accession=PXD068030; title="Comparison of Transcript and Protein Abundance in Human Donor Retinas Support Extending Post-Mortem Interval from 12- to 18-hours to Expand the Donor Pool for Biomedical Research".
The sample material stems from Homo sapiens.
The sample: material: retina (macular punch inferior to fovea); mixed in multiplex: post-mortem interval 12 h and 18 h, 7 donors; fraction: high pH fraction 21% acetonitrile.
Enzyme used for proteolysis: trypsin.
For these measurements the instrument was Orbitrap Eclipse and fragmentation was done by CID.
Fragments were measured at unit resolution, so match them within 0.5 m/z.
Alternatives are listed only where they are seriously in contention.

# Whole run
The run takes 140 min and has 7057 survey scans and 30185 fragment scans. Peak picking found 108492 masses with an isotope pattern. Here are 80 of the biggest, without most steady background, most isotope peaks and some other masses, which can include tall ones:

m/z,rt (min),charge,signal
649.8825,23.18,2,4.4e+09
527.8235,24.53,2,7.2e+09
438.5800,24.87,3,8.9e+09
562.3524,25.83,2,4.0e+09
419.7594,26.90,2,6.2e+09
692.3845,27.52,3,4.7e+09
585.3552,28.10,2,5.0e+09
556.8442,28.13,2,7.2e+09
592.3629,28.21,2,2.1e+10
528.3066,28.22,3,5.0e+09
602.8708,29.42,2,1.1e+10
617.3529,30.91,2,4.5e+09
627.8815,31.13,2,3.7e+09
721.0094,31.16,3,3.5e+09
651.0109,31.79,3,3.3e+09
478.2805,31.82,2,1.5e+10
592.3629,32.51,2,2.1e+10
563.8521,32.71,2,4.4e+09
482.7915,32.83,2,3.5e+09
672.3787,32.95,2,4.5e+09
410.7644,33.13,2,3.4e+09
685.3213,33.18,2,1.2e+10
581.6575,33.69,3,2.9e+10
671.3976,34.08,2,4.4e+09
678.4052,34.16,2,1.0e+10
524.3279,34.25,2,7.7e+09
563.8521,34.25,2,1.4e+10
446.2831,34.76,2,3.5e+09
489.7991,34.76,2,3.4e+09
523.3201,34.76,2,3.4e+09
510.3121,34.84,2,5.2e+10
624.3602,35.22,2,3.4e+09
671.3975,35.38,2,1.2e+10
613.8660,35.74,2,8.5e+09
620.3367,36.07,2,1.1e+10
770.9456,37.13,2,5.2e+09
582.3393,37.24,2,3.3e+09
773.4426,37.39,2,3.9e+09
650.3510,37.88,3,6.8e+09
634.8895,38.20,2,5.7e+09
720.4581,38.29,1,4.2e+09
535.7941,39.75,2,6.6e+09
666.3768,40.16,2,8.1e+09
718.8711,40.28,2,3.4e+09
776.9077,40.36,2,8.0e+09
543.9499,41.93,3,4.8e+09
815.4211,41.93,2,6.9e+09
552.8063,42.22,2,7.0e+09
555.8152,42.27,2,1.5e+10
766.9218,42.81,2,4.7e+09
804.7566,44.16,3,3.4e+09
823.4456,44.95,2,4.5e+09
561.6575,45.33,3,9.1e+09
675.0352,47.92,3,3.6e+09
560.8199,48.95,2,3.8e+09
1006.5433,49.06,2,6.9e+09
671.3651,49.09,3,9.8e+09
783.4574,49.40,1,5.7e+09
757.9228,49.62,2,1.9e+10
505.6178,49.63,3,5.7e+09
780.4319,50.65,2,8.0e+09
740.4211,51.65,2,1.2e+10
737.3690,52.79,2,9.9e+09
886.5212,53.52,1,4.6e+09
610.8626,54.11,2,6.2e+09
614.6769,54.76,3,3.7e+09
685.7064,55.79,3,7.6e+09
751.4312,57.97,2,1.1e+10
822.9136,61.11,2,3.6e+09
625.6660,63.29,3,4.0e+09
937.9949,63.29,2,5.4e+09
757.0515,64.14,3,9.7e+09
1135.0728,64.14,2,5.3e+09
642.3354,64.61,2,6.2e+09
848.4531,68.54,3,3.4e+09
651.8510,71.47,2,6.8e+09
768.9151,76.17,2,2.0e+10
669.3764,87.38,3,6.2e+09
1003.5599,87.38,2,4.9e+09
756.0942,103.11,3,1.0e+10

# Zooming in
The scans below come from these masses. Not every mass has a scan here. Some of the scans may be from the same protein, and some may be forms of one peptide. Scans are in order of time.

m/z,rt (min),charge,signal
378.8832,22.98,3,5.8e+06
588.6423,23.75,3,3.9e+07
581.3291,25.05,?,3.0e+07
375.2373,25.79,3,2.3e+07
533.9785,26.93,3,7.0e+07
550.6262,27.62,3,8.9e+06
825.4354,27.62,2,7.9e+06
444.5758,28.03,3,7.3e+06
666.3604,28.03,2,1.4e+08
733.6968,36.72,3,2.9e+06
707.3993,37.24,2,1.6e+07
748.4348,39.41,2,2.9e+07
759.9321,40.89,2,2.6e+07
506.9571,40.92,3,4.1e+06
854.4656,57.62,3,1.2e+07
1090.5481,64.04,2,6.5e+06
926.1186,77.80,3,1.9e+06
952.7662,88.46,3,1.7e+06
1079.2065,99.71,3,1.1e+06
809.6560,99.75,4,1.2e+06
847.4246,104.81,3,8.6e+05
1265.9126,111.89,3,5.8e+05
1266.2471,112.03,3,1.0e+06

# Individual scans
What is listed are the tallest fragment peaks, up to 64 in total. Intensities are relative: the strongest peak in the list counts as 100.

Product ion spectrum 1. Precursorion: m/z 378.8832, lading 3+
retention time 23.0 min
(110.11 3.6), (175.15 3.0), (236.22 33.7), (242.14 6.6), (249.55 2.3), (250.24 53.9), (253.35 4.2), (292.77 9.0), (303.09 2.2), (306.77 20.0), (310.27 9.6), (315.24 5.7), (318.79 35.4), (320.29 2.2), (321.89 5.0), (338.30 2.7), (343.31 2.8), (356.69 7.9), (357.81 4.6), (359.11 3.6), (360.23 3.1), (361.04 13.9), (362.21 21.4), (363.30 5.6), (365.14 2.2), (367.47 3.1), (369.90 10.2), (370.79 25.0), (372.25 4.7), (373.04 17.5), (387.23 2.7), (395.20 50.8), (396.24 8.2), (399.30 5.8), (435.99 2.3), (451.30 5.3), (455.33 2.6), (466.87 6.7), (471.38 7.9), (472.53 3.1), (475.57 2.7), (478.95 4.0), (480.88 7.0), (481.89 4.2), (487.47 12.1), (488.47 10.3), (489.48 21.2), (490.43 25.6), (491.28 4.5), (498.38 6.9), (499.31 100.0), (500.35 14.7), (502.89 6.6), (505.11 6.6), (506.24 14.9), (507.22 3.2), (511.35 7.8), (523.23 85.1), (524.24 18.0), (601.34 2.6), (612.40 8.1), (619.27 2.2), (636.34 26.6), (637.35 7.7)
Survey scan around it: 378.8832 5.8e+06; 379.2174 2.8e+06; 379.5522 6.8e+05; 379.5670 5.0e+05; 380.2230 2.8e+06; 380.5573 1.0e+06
Sequence: (+304.21)-GHLQGYR (99%)
Protein: Neuronal cell adhesion molecule (NRCAM, Q92823)
Marked peaks:
  110.11 imm. H
  175.15 y1
  250.24 b2(2+)
  306.77 b3(2+)
  318.79 y5(2+)
  362.21 b1
  363.30 b1 M+1
  370.79 b4(2+)
  373.04 precursor-H2O(3+)
  387.23 y6(2+)
  395.20 y3
  396.24 y3 M+1
  499.31 b2
  500.35 b2 M+1
  506.24 y4-NH3
  507.22 y4-NH3 M+1
  523.23 y4
  524.24 y4 M+1
  612.40 b3
  636.34 y5
  637.35 y5 M+1

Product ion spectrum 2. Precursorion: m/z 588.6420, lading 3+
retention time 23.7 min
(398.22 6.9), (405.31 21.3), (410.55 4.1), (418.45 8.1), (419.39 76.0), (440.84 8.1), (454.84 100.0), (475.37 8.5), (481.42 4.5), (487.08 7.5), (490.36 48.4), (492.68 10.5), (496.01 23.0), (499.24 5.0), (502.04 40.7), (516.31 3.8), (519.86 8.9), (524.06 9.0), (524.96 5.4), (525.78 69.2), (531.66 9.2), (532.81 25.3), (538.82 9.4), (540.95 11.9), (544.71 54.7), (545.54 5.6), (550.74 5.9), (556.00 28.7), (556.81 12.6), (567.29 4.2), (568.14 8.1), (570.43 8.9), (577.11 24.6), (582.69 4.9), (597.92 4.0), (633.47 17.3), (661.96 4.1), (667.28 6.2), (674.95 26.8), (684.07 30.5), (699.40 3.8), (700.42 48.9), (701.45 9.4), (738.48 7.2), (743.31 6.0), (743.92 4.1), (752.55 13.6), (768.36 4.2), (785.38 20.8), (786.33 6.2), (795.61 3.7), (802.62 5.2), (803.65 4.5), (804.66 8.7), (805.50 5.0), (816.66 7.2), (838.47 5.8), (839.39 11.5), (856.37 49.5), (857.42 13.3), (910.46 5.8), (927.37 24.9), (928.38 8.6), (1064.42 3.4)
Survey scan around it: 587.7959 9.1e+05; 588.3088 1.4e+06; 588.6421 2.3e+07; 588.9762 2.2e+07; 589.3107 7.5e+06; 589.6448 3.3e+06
Sequence: (+304.21)-IGPQHAATNATHAGN (99%)
Protein: Ras-related protein Rab-2A (RAB2A, P61019)
Marked peaks:
  398.22 y4
  419.39 b5(2+)
  454.84 b6(2+)
  475.37 b2
  490.36 b7(2+)
  499.24 y5
  502.04 b12(3+)
  525.78 b13(3+)
  532.81 y11(2+)
  540.95 b8(2+)
  544.71 b14(3+)
  597.92 b9(2+)
  633.47 b10(2+)
  667.28 y7-NH3
  674.95 b11-H2O(2+)
  684.07 b11(2+)
  700.42 b4
  701.45 b4 M+1
  752.55 b12(2+)
  768.36 y8-NH3
  785.38 y8
  786.33 y8 M+1
  816.66 b14(2+)
  839.39 y9-NH3
  856.37 y9
  857.42 y9 M+1
  927.37 y10
  928.38 y10 M+1
  1064.42 y11

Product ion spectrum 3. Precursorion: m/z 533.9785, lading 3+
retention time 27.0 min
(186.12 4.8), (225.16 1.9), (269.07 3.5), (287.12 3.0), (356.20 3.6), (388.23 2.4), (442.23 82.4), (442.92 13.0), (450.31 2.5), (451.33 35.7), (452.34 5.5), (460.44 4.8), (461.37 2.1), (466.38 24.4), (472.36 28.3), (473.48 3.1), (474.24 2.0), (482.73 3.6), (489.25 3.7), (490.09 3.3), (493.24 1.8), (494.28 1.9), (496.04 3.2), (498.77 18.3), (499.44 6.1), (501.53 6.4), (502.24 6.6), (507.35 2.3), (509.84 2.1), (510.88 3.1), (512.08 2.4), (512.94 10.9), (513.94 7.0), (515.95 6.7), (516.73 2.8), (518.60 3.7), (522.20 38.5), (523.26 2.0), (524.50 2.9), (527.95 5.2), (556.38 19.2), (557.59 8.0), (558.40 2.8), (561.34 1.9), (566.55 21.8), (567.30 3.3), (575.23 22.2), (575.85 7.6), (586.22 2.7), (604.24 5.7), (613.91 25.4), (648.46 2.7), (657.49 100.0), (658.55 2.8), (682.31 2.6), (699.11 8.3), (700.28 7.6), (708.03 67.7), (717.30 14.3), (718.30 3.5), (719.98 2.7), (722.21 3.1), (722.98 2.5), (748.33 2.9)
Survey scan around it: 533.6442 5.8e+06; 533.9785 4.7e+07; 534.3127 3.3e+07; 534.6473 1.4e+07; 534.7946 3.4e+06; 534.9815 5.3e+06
Sequence: NATSDDIK(+304.21)K(+304.21) (99%)
Protein: DnaJ homolog subfamily C member 5 (DNAJC5, Q9H3Z4)
Marked peaks:
  186.12 b2
  287.12 b3
  442.23 y2(2+)
  451.33 y1
  452.34 y1 M+1
  472.36 y7(3+)
  489.25 b5
  498.77 y3(2+)
  556.38 y4(2+)
  566.55 b8-H2O(2+)
  575.23 b8(2+)
  604.24 b6
  613.91 y5(2+)
  657.49 y6(2+)
  708.03 y7(2+)
  717.30 b7
  718.30 b7 M+1

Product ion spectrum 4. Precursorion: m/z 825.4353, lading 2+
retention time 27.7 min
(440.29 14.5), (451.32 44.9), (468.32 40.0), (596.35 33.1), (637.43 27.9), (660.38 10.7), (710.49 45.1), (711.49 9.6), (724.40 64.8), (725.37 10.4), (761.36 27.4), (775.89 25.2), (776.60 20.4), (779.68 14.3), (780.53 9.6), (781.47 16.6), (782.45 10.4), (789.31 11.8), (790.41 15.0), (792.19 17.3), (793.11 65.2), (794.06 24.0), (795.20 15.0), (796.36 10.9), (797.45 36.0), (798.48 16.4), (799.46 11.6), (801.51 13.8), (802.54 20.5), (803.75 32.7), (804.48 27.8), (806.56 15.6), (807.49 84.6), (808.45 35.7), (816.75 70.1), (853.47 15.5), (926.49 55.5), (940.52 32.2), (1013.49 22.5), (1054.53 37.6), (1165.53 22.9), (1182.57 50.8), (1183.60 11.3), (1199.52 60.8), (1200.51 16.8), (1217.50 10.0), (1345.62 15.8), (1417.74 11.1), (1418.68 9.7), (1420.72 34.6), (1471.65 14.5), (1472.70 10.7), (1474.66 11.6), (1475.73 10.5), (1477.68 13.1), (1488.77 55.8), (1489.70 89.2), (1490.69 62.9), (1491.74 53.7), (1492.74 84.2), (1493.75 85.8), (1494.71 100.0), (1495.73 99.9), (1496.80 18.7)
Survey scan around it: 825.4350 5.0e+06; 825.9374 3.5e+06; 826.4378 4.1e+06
Sequence: (+304.21)-YQNSESGEK(+304.21) (99%)
Protein: Y-box-binding protein 1 (YBX1, P67809)
Marked peaks:
  440.29 a1
  451.32 y1
  468.32 b1
  596.35 b2
  637.43 y3
  710.49 b3
  711.49 b3 M+1
  724.40 y4
  725.37 y4 M+1
  797.45 b4
  798.48 b4 M+1
  816.75 precursor-H2O(2+)
  853.47 y5
  926.49 b5
  940.52 y6
  1013.49 b6
  1054.53 y7
  1182.57 y8
  1183.60 y8 M+1
  1199.52 b8
  1200.51 b8 M+1

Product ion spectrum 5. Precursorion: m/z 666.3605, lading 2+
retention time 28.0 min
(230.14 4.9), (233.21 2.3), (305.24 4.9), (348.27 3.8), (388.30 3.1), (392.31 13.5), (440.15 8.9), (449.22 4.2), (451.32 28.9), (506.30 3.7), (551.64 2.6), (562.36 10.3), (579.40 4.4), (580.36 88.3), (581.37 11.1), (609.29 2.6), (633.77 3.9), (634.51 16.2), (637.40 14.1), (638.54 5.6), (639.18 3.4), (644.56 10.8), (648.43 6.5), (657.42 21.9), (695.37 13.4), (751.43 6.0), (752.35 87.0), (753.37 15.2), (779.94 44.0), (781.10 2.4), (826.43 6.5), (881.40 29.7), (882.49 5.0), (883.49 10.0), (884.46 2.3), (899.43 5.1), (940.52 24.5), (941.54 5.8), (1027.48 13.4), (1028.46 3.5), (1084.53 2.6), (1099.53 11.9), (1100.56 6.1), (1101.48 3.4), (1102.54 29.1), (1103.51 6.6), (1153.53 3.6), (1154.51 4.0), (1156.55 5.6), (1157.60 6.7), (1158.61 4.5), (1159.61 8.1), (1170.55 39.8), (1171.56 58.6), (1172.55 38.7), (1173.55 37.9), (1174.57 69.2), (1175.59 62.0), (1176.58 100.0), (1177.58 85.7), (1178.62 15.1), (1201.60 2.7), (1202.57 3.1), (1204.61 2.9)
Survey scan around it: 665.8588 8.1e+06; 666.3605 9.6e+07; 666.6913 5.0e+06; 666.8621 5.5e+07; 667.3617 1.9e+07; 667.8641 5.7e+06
Sequence: (+304.21)-SGGMDEK(+304.21) (99%)
Protein: Leukocyte surface antigen CD47 (CD47, Q08722)
Marked peaks:
  392.31 b1
  449.22 b2
  451.32 y1
  506.30 b3
  562.36 y2-H2O
  580.36 y2
  581.37 y2 M+1
  609.29 a4
  637.40 b4
  638.54 b4 M+1
  657.42 precursor-H2O(2+)
  695.37 y3
  752.35 b5
  753.37 b5 M+1
  826.43 y4
  881.40 b6
  882.49 b6 M+1
  883.49 y5
  884.46 y5 M+1
  940.52 y6
  941.54 y6 M+1

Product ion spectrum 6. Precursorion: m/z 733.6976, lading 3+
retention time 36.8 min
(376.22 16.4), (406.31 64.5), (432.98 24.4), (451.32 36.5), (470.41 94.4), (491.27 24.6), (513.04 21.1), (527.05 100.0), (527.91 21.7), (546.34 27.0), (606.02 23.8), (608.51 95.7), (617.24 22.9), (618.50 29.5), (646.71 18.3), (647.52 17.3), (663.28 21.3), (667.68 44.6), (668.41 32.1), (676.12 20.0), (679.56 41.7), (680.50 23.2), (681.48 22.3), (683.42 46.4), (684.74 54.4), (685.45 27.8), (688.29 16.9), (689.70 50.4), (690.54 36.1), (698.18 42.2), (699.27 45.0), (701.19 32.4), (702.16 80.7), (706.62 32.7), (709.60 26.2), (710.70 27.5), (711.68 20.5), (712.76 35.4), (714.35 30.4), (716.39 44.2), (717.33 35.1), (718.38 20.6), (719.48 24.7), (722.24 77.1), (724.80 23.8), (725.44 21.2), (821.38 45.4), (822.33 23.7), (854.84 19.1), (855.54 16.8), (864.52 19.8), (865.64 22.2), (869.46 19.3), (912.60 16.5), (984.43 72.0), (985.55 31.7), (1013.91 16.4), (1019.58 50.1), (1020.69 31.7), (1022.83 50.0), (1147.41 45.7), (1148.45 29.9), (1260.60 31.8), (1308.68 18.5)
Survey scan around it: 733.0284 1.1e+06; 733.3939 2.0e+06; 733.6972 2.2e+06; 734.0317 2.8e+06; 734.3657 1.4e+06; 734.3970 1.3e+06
Sequence: (+304.21)-LQHQQLYYSQDDSNR (99%)
Protein: Plakophilin-4 (PKP4, Q99569)
Marked peaks:
  376.22 y3
  406.31 b4(2+)
  470.41 b5(2+)
  491.27 y4
  527.05 b6(2+)
  546.34 b2
  606.02 y5
  608.51 b7(2+)
  683.42 b3
  689.70 b8(2+)
  821.38 y7
  822.33 y7 M+1
  854.84 b11(2+)
  912.60 b12(2+)
  984.43 y8
  985.55 y8 M+1
  1147.41 y9
  1148.45 y9 M+1
  1260.60 y10

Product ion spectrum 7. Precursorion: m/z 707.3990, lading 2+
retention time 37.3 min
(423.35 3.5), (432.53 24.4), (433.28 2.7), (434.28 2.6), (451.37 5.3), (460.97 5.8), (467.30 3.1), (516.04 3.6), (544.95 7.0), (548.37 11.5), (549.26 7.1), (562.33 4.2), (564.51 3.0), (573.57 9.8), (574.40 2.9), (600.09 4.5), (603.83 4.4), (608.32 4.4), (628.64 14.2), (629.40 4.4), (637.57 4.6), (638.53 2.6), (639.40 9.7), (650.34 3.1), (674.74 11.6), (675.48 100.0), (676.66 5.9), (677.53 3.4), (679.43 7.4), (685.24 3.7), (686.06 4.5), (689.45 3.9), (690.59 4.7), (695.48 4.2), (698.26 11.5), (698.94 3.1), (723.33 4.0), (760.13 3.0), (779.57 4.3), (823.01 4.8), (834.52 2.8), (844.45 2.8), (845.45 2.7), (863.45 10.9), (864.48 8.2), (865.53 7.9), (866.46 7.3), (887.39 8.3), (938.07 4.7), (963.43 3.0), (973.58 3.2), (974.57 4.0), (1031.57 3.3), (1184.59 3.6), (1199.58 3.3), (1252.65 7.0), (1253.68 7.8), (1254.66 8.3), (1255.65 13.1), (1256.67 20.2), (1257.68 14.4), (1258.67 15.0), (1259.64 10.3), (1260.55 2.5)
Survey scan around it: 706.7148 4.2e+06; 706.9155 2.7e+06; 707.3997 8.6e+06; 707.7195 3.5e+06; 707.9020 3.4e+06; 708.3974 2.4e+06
Sequence: (+304.21)-EDGM(+15.99)LPK(+304.21) (90%)
Protein: Neuronal cell adhesion molecule (NRCAM, Q92823)
Marked peaks:
  451.37 y1
  548.37 y2
  698.26 precursor-H2O(2+)

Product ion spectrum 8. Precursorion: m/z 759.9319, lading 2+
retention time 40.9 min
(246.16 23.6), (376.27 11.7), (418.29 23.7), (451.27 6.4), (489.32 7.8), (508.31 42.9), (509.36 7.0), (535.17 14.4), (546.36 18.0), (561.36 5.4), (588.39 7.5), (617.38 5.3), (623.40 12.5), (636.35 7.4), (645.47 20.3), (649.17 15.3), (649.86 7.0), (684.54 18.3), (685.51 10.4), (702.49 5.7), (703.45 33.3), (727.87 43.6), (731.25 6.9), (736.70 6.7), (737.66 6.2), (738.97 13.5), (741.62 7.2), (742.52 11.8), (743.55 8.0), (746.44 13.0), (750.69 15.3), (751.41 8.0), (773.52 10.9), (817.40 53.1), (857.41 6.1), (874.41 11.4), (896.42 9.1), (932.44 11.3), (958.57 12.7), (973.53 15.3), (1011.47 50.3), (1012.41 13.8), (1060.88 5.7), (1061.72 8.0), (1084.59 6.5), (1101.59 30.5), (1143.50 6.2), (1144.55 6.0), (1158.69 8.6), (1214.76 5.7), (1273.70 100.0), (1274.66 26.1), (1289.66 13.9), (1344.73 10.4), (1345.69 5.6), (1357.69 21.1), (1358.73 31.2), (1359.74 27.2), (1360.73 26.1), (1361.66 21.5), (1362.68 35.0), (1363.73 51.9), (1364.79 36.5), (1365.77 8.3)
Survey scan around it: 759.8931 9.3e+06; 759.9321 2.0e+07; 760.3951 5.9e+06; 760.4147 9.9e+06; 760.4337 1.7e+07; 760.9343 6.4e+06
Sequence: (+304.21)-LQVQGQSIDAR (99%)
Protein: Brain mitochondrial carrier protein 1 (SLC25A14, O95258)
Marked peaks:
  246.16 y2
  418.29 b1
  546.36 b2
  561.36 y5
  617.38 a3
  645.47 b3
  746.44 y7
  773.52 b4
  857.41 y8-NH3
  874.41 y8
  958.57 b6
  973.53 y9
  1084.59 y10-NH3
  1101.59 y10
  1158.69 b8
  1273.70 b9
  1274.66 b9 M+1
  1344.73 b10
  1345.69 b10 M+1

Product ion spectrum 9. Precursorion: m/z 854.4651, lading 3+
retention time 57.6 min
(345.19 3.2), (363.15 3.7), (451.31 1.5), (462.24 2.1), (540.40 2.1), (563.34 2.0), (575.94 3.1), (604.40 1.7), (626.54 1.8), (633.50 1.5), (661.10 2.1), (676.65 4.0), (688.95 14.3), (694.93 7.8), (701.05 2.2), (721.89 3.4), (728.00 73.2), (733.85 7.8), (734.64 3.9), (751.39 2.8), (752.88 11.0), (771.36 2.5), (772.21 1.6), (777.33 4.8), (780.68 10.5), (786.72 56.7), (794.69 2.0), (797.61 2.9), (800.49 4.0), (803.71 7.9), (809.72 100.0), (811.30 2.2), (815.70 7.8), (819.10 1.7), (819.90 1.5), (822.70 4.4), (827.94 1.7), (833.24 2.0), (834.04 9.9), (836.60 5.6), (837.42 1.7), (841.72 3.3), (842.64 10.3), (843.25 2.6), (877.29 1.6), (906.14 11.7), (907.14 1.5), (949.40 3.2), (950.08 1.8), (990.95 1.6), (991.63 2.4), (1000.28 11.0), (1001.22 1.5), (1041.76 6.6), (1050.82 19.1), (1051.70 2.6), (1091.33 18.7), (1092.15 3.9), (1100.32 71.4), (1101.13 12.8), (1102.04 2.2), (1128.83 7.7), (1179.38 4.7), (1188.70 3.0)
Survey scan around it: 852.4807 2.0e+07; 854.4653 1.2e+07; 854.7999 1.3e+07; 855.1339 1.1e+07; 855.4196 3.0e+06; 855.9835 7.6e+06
Sequence: (+304.21)-K(+304.21)ENVATTDTLESTTVGTSV (99%)
Protein: Lysine--tRNA ligase (KARS1, Q15046)
Marked peaks:
  345.19 y4-H2O
  363.15 y4
  462.24 y5
  540.40 b4(2+)
  563.34 y6
  575.94 b5(2+)
  751.39 y8
  841.72 b10(2+)
  906.14 b11(2+)
  1000.28 b13(2+)
  1050.82 b14(2+)
  1091.33 b15-H2O(2+)
  1100.32 b15(2+)
  1128.83 b16(2+)
  1179.38 b17(2+)

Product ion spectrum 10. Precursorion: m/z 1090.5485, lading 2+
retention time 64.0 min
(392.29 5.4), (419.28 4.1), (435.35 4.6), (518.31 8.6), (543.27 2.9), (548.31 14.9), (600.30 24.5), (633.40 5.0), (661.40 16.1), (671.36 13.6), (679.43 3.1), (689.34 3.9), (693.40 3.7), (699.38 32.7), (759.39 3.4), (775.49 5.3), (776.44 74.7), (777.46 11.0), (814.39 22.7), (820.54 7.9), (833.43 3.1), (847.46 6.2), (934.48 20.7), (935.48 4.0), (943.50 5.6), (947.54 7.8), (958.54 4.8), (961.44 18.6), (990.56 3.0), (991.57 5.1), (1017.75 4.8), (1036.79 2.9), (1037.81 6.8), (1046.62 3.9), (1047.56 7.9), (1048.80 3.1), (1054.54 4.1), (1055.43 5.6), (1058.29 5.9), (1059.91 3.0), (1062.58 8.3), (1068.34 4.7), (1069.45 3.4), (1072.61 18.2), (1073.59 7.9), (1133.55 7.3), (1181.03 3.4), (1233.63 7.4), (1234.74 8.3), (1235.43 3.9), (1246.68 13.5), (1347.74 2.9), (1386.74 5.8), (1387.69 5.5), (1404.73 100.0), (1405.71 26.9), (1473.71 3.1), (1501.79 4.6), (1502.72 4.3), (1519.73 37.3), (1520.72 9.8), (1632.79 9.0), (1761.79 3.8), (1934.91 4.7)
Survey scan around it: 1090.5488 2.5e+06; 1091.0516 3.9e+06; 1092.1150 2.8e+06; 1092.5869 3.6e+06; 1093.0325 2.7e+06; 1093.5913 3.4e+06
Sequence: (+304.21)-NEIN(+0.98)GNWISASSINEAR (55%) or other (45%)
Protein: Programmed cell death protein 4 (PDCD4, Q53EL6), if the peptide is right
Marked peaks:
  419.28 b1
  548.31 b2
  633.40 a3
  661.40 b3
  671.36 y6-H2O
  689.34 y6
  776.44 y7 or b4
  833.43 b5
  847.46 y8
  934.48 y9
  935.48 y9 M+1
  947.54 b6
  1047.56 y10
  1133.55 b7
  1233.63 y11
  1246.68 b8
  1347.74 y12
  1404.73 y13
  1405.71 y13 M+1
  1473.71 b11-H2O
  1501.79 y14-H2O
  1519.73 y14
  1520.72 y14 M+1
  1632.79 y15
  1761.79 y16
  1934.91 b15

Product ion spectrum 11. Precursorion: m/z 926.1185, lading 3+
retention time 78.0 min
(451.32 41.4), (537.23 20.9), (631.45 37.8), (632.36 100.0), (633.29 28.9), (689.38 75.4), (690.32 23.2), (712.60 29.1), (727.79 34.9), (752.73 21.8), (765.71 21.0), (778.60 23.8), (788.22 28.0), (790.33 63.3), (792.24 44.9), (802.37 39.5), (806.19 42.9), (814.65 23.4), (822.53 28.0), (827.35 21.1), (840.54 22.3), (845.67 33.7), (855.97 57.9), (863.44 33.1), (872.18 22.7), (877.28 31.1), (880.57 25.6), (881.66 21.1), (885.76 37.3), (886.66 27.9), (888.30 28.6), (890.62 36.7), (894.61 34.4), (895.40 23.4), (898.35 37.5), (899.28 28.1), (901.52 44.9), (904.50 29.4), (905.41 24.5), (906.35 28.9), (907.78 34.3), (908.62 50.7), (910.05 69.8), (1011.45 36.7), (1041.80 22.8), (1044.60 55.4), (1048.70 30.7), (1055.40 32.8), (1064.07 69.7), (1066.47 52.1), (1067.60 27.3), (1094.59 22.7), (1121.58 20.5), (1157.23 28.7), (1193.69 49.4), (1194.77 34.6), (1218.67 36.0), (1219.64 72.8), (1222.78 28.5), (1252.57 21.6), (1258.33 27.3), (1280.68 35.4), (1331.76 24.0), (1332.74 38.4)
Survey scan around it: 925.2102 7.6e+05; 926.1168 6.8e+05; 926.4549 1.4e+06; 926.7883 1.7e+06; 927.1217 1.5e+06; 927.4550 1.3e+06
Sequence: (+304.21)-VGAVGDSGFVSSEDVFETGPAMASR (90%)
Protein: Neuronal cell adhesion molecule (NRCAM, Q92823)
Marked peaks:
  631.45 b4
  632.36 y6
  633.29 y6 M+1
  689.38 y7
  690.32 y7 M+1
  790.33 y8
  792.24 y15(2+)
  855.97 b15(2+)
  890.62 b7
  1044.60 b18(2+)
  1064.07 b19-H2O(2+)
  1066.47 y10
  1067.60 y10 M+1
  1094.59 b9
  1121.58 b20(2+)
  1157.23 b21(2+)
  1193.69 b10
  1194.77 b10 M+1
  1222.78 b22(2+)
  1258.33 b23(2+)
  1280.68 y12 or b11

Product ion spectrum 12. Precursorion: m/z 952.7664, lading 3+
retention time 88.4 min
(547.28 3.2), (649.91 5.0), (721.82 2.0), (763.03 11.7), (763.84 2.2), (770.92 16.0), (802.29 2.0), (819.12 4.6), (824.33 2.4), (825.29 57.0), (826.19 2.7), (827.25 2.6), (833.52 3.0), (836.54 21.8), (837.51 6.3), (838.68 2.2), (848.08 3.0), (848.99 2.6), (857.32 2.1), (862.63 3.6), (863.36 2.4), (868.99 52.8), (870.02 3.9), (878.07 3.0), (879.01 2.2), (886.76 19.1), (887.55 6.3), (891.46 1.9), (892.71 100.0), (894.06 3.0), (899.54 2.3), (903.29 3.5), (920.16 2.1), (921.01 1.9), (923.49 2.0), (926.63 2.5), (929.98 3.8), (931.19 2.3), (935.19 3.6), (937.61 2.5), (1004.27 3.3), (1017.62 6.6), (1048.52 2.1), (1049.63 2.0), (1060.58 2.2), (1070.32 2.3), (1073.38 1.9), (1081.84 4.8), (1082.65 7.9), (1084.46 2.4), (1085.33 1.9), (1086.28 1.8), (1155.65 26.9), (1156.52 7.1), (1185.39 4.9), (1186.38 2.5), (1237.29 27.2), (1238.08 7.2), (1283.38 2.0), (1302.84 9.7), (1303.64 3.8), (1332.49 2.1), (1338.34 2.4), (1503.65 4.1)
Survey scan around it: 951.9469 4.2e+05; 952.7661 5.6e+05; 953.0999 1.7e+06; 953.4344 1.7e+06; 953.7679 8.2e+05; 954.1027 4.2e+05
Sequence: (+304.21)-NEGIDLTHNPEFTTC(+57.02)EFYMAY (99%)
Protein: Lysine--tRNA ligase (KARS1, Q15046)
Marked peaks:
  547.28 y4
  763.03 b11(2+)
  833.52 b5
  836.54 b12(2+)
  886.76 b13(2+)
  937.61 b14(2+)
  1017.62 b15(2+)
  1084.46 y8
  1085.33 y8 M+1
  1155.65 b17(2+)
  1185.39 y9
  1186.38 y9 M+1
  1237.29 b18(2+)
  1302.84 b19(2+)
  1332.49 y10
  1338.34 b20(2+)

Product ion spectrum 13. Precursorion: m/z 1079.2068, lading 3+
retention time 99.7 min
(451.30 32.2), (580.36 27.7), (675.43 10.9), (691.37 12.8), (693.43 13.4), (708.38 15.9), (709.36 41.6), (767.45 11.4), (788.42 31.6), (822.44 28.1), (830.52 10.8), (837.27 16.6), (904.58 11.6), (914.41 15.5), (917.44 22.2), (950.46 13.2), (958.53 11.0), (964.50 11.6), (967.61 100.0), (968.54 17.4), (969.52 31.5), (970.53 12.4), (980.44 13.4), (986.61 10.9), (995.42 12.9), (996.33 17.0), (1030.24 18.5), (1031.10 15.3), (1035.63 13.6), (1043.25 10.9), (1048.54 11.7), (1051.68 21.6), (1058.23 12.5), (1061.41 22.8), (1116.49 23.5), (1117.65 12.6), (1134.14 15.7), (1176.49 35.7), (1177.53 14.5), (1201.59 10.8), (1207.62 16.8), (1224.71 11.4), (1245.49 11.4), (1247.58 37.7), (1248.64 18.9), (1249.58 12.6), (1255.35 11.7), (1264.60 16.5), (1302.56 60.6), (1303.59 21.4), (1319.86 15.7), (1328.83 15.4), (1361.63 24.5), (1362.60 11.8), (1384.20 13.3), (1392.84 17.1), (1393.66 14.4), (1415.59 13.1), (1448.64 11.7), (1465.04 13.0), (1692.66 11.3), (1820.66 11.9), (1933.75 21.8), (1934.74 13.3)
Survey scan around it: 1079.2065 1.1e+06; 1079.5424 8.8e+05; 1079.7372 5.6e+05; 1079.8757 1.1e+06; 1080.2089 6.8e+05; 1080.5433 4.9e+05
Sequence: (+304.21)-QELIEC(+57.02)VANSDEQLGEM(+15.99)FLEEK(+304.21) (99%)
Protein: Elongation factor G, mitochondrial (GFM1, Q96RP9)
Marked peaks:
  451.30 y1
  580.36 y2
  675.43 b3
  691.37 y3-H2O
  708.38 y9(2+)
  709.36 y3
  788.42 b4
  822.44 y4
  917.44 b5
  958.53 b14-H2O(2+)
  967.61 b14(2+)
  969.52 y5
  970.53 y5 M+1
  995.42 y14(2+)
  1051.68 b16-H2O(2+)
  1116.49 y6
  1117.65 y6 M+1
  1134.14 b17(2+)
  1176.49 b7
  1177.53 b7 M+1
  1207.62 b18(2+)
  1224.71 y18(2+)
  1245.49 y7
  1247.58 b8
  1248.64 b8 M+1
  1264.60 b19(2+)
  1302.56 y8
  1303.59 y8 M+1
  1328.83 b20(2+) or y20-H2O(2+)
  1361.63 b9
  1362.60 b9 M+1
  1384.20 b21-H2O(2+)
  1415.59 y9
  1448.64 b10
  1692.66 b12
  1820.66 b13
  1933.75 b14
  1934.74 b14 M+1

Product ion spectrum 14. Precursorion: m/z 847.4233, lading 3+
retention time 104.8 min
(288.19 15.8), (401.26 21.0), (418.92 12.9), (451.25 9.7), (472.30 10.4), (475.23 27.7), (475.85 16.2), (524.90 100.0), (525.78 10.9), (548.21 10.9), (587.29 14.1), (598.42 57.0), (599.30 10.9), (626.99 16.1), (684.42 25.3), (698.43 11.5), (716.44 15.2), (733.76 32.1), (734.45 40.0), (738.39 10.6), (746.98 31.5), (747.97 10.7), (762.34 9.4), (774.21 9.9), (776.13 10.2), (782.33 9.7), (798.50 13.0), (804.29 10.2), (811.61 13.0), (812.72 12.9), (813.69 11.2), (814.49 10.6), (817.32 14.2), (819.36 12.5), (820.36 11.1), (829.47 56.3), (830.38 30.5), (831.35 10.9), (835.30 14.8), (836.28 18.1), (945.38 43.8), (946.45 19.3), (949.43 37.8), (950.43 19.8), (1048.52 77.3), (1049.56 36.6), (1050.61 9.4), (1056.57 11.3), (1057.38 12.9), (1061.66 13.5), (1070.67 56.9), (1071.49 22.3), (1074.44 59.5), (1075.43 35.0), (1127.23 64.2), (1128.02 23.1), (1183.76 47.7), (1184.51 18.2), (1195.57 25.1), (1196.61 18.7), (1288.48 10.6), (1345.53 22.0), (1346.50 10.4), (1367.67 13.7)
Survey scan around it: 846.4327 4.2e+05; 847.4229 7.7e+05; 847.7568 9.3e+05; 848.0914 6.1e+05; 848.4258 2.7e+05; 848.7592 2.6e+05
Sequence: (+304.21)-C(+57.02)LEELVFGDVENDEDALLR (99%)
Protein: U3 small nucleolar RNA-associated protein 18 homolog (UTP18, Q9Y5J1)
Marked peaks:
  288.19 y2
  401.26 y3
  472.30 y4
  524.90 b6(2+)
  587.29 y5
  598.42 b7(2+)
  684.42 b9(2+)
  716.44 y6
  733.76 b10(2+)
  746.98 y13(2+)
  798.50 b11(2+)
  831.35 y7
  836.28 b4
  945.38 y8
  946.45 y8 M+1
  949.43 b5
  950.43 b5 M+1
  1048.52 b6
  1049.56 b6 M+1
  1057.38 y9-NH3
  1061.66 b16-H2O(2+)
  1070.67 b16(2+)
  1074.44 y9
  1075.43 y9 M+1
  1127.23 b17(2+)
  1183.76 b18(2+)
  1195.57 b7
  1196.61 b7 M+1
  1288.48 y11
  1345.53 y12
  1346.50 y12 M+1
  1367.67 b9

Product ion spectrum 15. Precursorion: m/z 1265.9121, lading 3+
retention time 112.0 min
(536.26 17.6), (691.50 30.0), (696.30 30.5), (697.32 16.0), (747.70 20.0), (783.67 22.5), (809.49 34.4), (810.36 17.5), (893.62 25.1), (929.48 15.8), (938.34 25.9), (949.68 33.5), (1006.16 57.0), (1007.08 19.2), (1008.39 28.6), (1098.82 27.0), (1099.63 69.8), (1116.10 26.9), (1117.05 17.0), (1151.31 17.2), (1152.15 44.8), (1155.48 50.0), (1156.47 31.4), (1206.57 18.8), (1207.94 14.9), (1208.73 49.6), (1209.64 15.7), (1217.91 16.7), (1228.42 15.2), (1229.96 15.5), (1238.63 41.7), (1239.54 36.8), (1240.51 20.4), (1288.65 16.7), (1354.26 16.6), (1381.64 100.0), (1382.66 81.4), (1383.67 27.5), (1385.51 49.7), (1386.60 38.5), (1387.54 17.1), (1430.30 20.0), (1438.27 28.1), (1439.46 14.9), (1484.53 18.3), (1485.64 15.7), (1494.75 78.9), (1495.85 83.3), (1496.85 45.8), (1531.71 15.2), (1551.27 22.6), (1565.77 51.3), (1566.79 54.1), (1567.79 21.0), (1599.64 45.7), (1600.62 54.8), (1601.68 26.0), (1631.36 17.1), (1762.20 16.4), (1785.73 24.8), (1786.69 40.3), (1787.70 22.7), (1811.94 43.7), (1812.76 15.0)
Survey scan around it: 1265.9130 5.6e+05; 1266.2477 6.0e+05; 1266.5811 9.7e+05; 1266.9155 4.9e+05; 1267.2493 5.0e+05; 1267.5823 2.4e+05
Sequence: (+304.21)-SEEDDQFIILAC(+57.02)DGIWDVM(+15.99)GNEELC(+57.02)DFVR (99%)
Protein: Protein phosphatase 1A (PPM1A, P35813)
Marked peaks:
  536.26 y4
  691.50 b9(2+)
  696.30 y5
  697.32 y5 M+1
  809.49 y6
  810.36 y6 M+1
  893.62 y14(2+)
  938.34 y7
  949.68 b14(2+) or y15(2+)
  1006.16 b15(2+)
  1008.39 b6
  1116.10 y18(2+)
  1151.31 y19(2+)
  1155.48 b7
  1206.57 b18(2+)
  1207.94 y20(2+)
  1238.63 y10
  1239.54 y10 M+1
  1381.64 b9
  1382.66 b9 M+1
  1385.51 y11
  1386.60 y11 M+1
  1484.53 y12
  1485.64 y12 M+1
  1494.75 b10
  1495.85 b10 M+1
  1565.77 b11
  1566.79 b11 M+1
  1599.64 y13
  1600.62 y13 M+1
  1762.20 b27(2+)
  1785.73 y14

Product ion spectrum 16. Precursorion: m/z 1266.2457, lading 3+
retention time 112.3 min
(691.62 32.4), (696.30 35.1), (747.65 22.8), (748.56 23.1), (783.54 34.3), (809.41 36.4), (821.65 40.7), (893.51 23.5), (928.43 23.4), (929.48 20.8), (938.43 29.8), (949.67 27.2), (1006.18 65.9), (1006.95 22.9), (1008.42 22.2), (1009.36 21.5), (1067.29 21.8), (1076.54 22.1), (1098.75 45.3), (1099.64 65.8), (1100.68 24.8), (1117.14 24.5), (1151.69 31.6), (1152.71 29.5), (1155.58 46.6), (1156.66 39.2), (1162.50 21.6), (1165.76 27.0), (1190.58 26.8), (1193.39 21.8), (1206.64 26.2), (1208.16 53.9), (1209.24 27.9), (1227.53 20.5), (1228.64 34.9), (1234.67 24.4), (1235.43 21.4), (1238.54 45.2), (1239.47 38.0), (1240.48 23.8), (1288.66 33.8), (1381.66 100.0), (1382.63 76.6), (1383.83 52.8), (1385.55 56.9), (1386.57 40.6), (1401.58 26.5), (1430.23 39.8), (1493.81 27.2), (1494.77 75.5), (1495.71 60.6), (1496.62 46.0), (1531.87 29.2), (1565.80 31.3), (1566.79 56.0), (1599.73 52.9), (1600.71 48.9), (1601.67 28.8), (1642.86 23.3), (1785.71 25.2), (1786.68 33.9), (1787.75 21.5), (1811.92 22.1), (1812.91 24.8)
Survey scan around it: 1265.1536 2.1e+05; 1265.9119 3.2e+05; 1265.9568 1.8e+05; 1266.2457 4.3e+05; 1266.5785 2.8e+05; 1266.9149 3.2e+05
Sequence: (+304.21)-SEEDDQFIILAC(+57.02)DGIWDVM(+15.99)GNEELC(+57.02)DFVR selected as M+1 (95%)
Protein: Protein phosphatase 1A (PPM1A, P35813)
Marked peaks:
  696.30 y5
  809.41 y6
  893.51 y14(2+)
  938.43 y7
  949.67 b14(2+)
  1006.18 b15(2+)
  1008.42 b6
  1151.69 y19(2+)
  1155.58 b7
  1208.16 y20(2+)
  1238.54 y10
  1239.47 y10 M+1
  1381.66 b9
  1382.63 b9 M+1
  1385.55 y11
  1386.57 y11 M+1
  1494.77 b10
  1495.71 b10 M+1
  1565.80 b11
  1599.73 y13
  1600.71 y13 M+1
  1785.71 y14
  1786.68 y14 M+1

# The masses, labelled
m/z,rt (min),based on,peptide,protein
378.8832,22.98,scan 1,(+304.21)-GHLQGYR,NRCAM
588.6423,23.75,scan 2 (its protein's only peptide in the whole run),(+304.21)-IGPQHAATNATHAGN,RAB2A (rests on one peptide)
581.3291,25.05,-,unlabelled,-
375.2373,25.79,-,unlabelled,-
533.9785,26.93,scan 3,NATSDDIK(+304.21)K(+304.21),DNAJC5
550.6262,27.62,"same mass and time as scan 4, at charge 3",(+304.21)-YQNSESGEK(+304.21),YBX1
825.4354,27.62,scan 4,(+304.21)-YQNSESGEK(+304.21),YBX1
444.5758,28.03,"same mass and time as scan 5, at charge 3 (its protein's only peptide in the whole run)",(+304.21)-SGGMDEK(+304.21),CD47 (rests on one peptide)
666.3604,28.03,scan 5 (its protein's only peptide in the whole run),(+304.21)-SGGMDEK(+304.21),CD47 (rests on one peptide)
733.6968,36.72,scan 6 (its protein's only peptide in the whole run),(+304.21)-LQHQQLYYSQDDSNR,PKP4 (rests on one peptide)
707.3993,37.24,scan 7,(+304.21)-EDGM(+15.99)LPK(+304.21),NRCAM
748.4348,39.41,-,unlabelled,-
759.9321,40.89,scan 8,(+304.21)-LQVQGQSIDAR,SLC25A14
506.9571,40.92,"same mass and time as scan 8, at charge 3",(+304.21)-LQVQGQSIDAR,SLC25A14
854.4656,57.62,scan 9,(+304.21)-K(+304.21)ENVATTDTLESTTVGTSV,KARS1
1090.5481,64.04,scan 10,(+304.21)-NEIN(+0.98)GNWISASSINEAR (uncertain),"PDCD4, if the peptide is right"
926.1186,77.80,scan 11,(+304.21)-VGAVGDSGFVSSEDVFETGPAMASR,NRCAM
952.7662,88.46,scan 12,(+304.21)-NEGIDLTHNPEFTTC(+57.02)EFYMAY,KARS1
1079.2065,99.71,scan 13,(+304.21)-QELIEC(+57.02)VANSDEQLGEM(+15.99)FLEEK(+304.21),GFM1
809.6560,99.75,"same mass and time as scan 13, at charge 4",(+304.21)-QELIEC(+57.02)VANSDEQLGEM(+15.99)FLEEK(+304.21),GFM1
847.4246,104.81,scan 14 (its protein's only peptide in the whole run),(+304.21)-C(+57.02)LEELVFGDVENDEDALLR,UTP18 (rests on one peptide)
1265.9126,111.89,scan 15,(+304.21)-SEEDDQFIILAC(+57.02)DGIWDVM(+15.99)GNEELC(+57.02)DFVR,PPM1A
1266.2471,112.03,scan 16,(+304.21)-SEEDDQFIILAC(+57.02)DGIWDVM(+15.99)GNEELC(+57.02)DFVR selected as M+1,PPM1A

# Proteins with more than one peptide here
- Scans 1, 7 and 11: 3 peptides of Neuronal cell adhesion molecule (NRCAM, Q92823). These scans cover residues 307-313, 876-882 and 1136-1160 of its 1304 residues.
- Scans 9 and 12: 2 peptides of Lysine--tRNA ligase (KARS1, Q15046). These scans cover residues 324-344 and 579-597 of its 597 residues.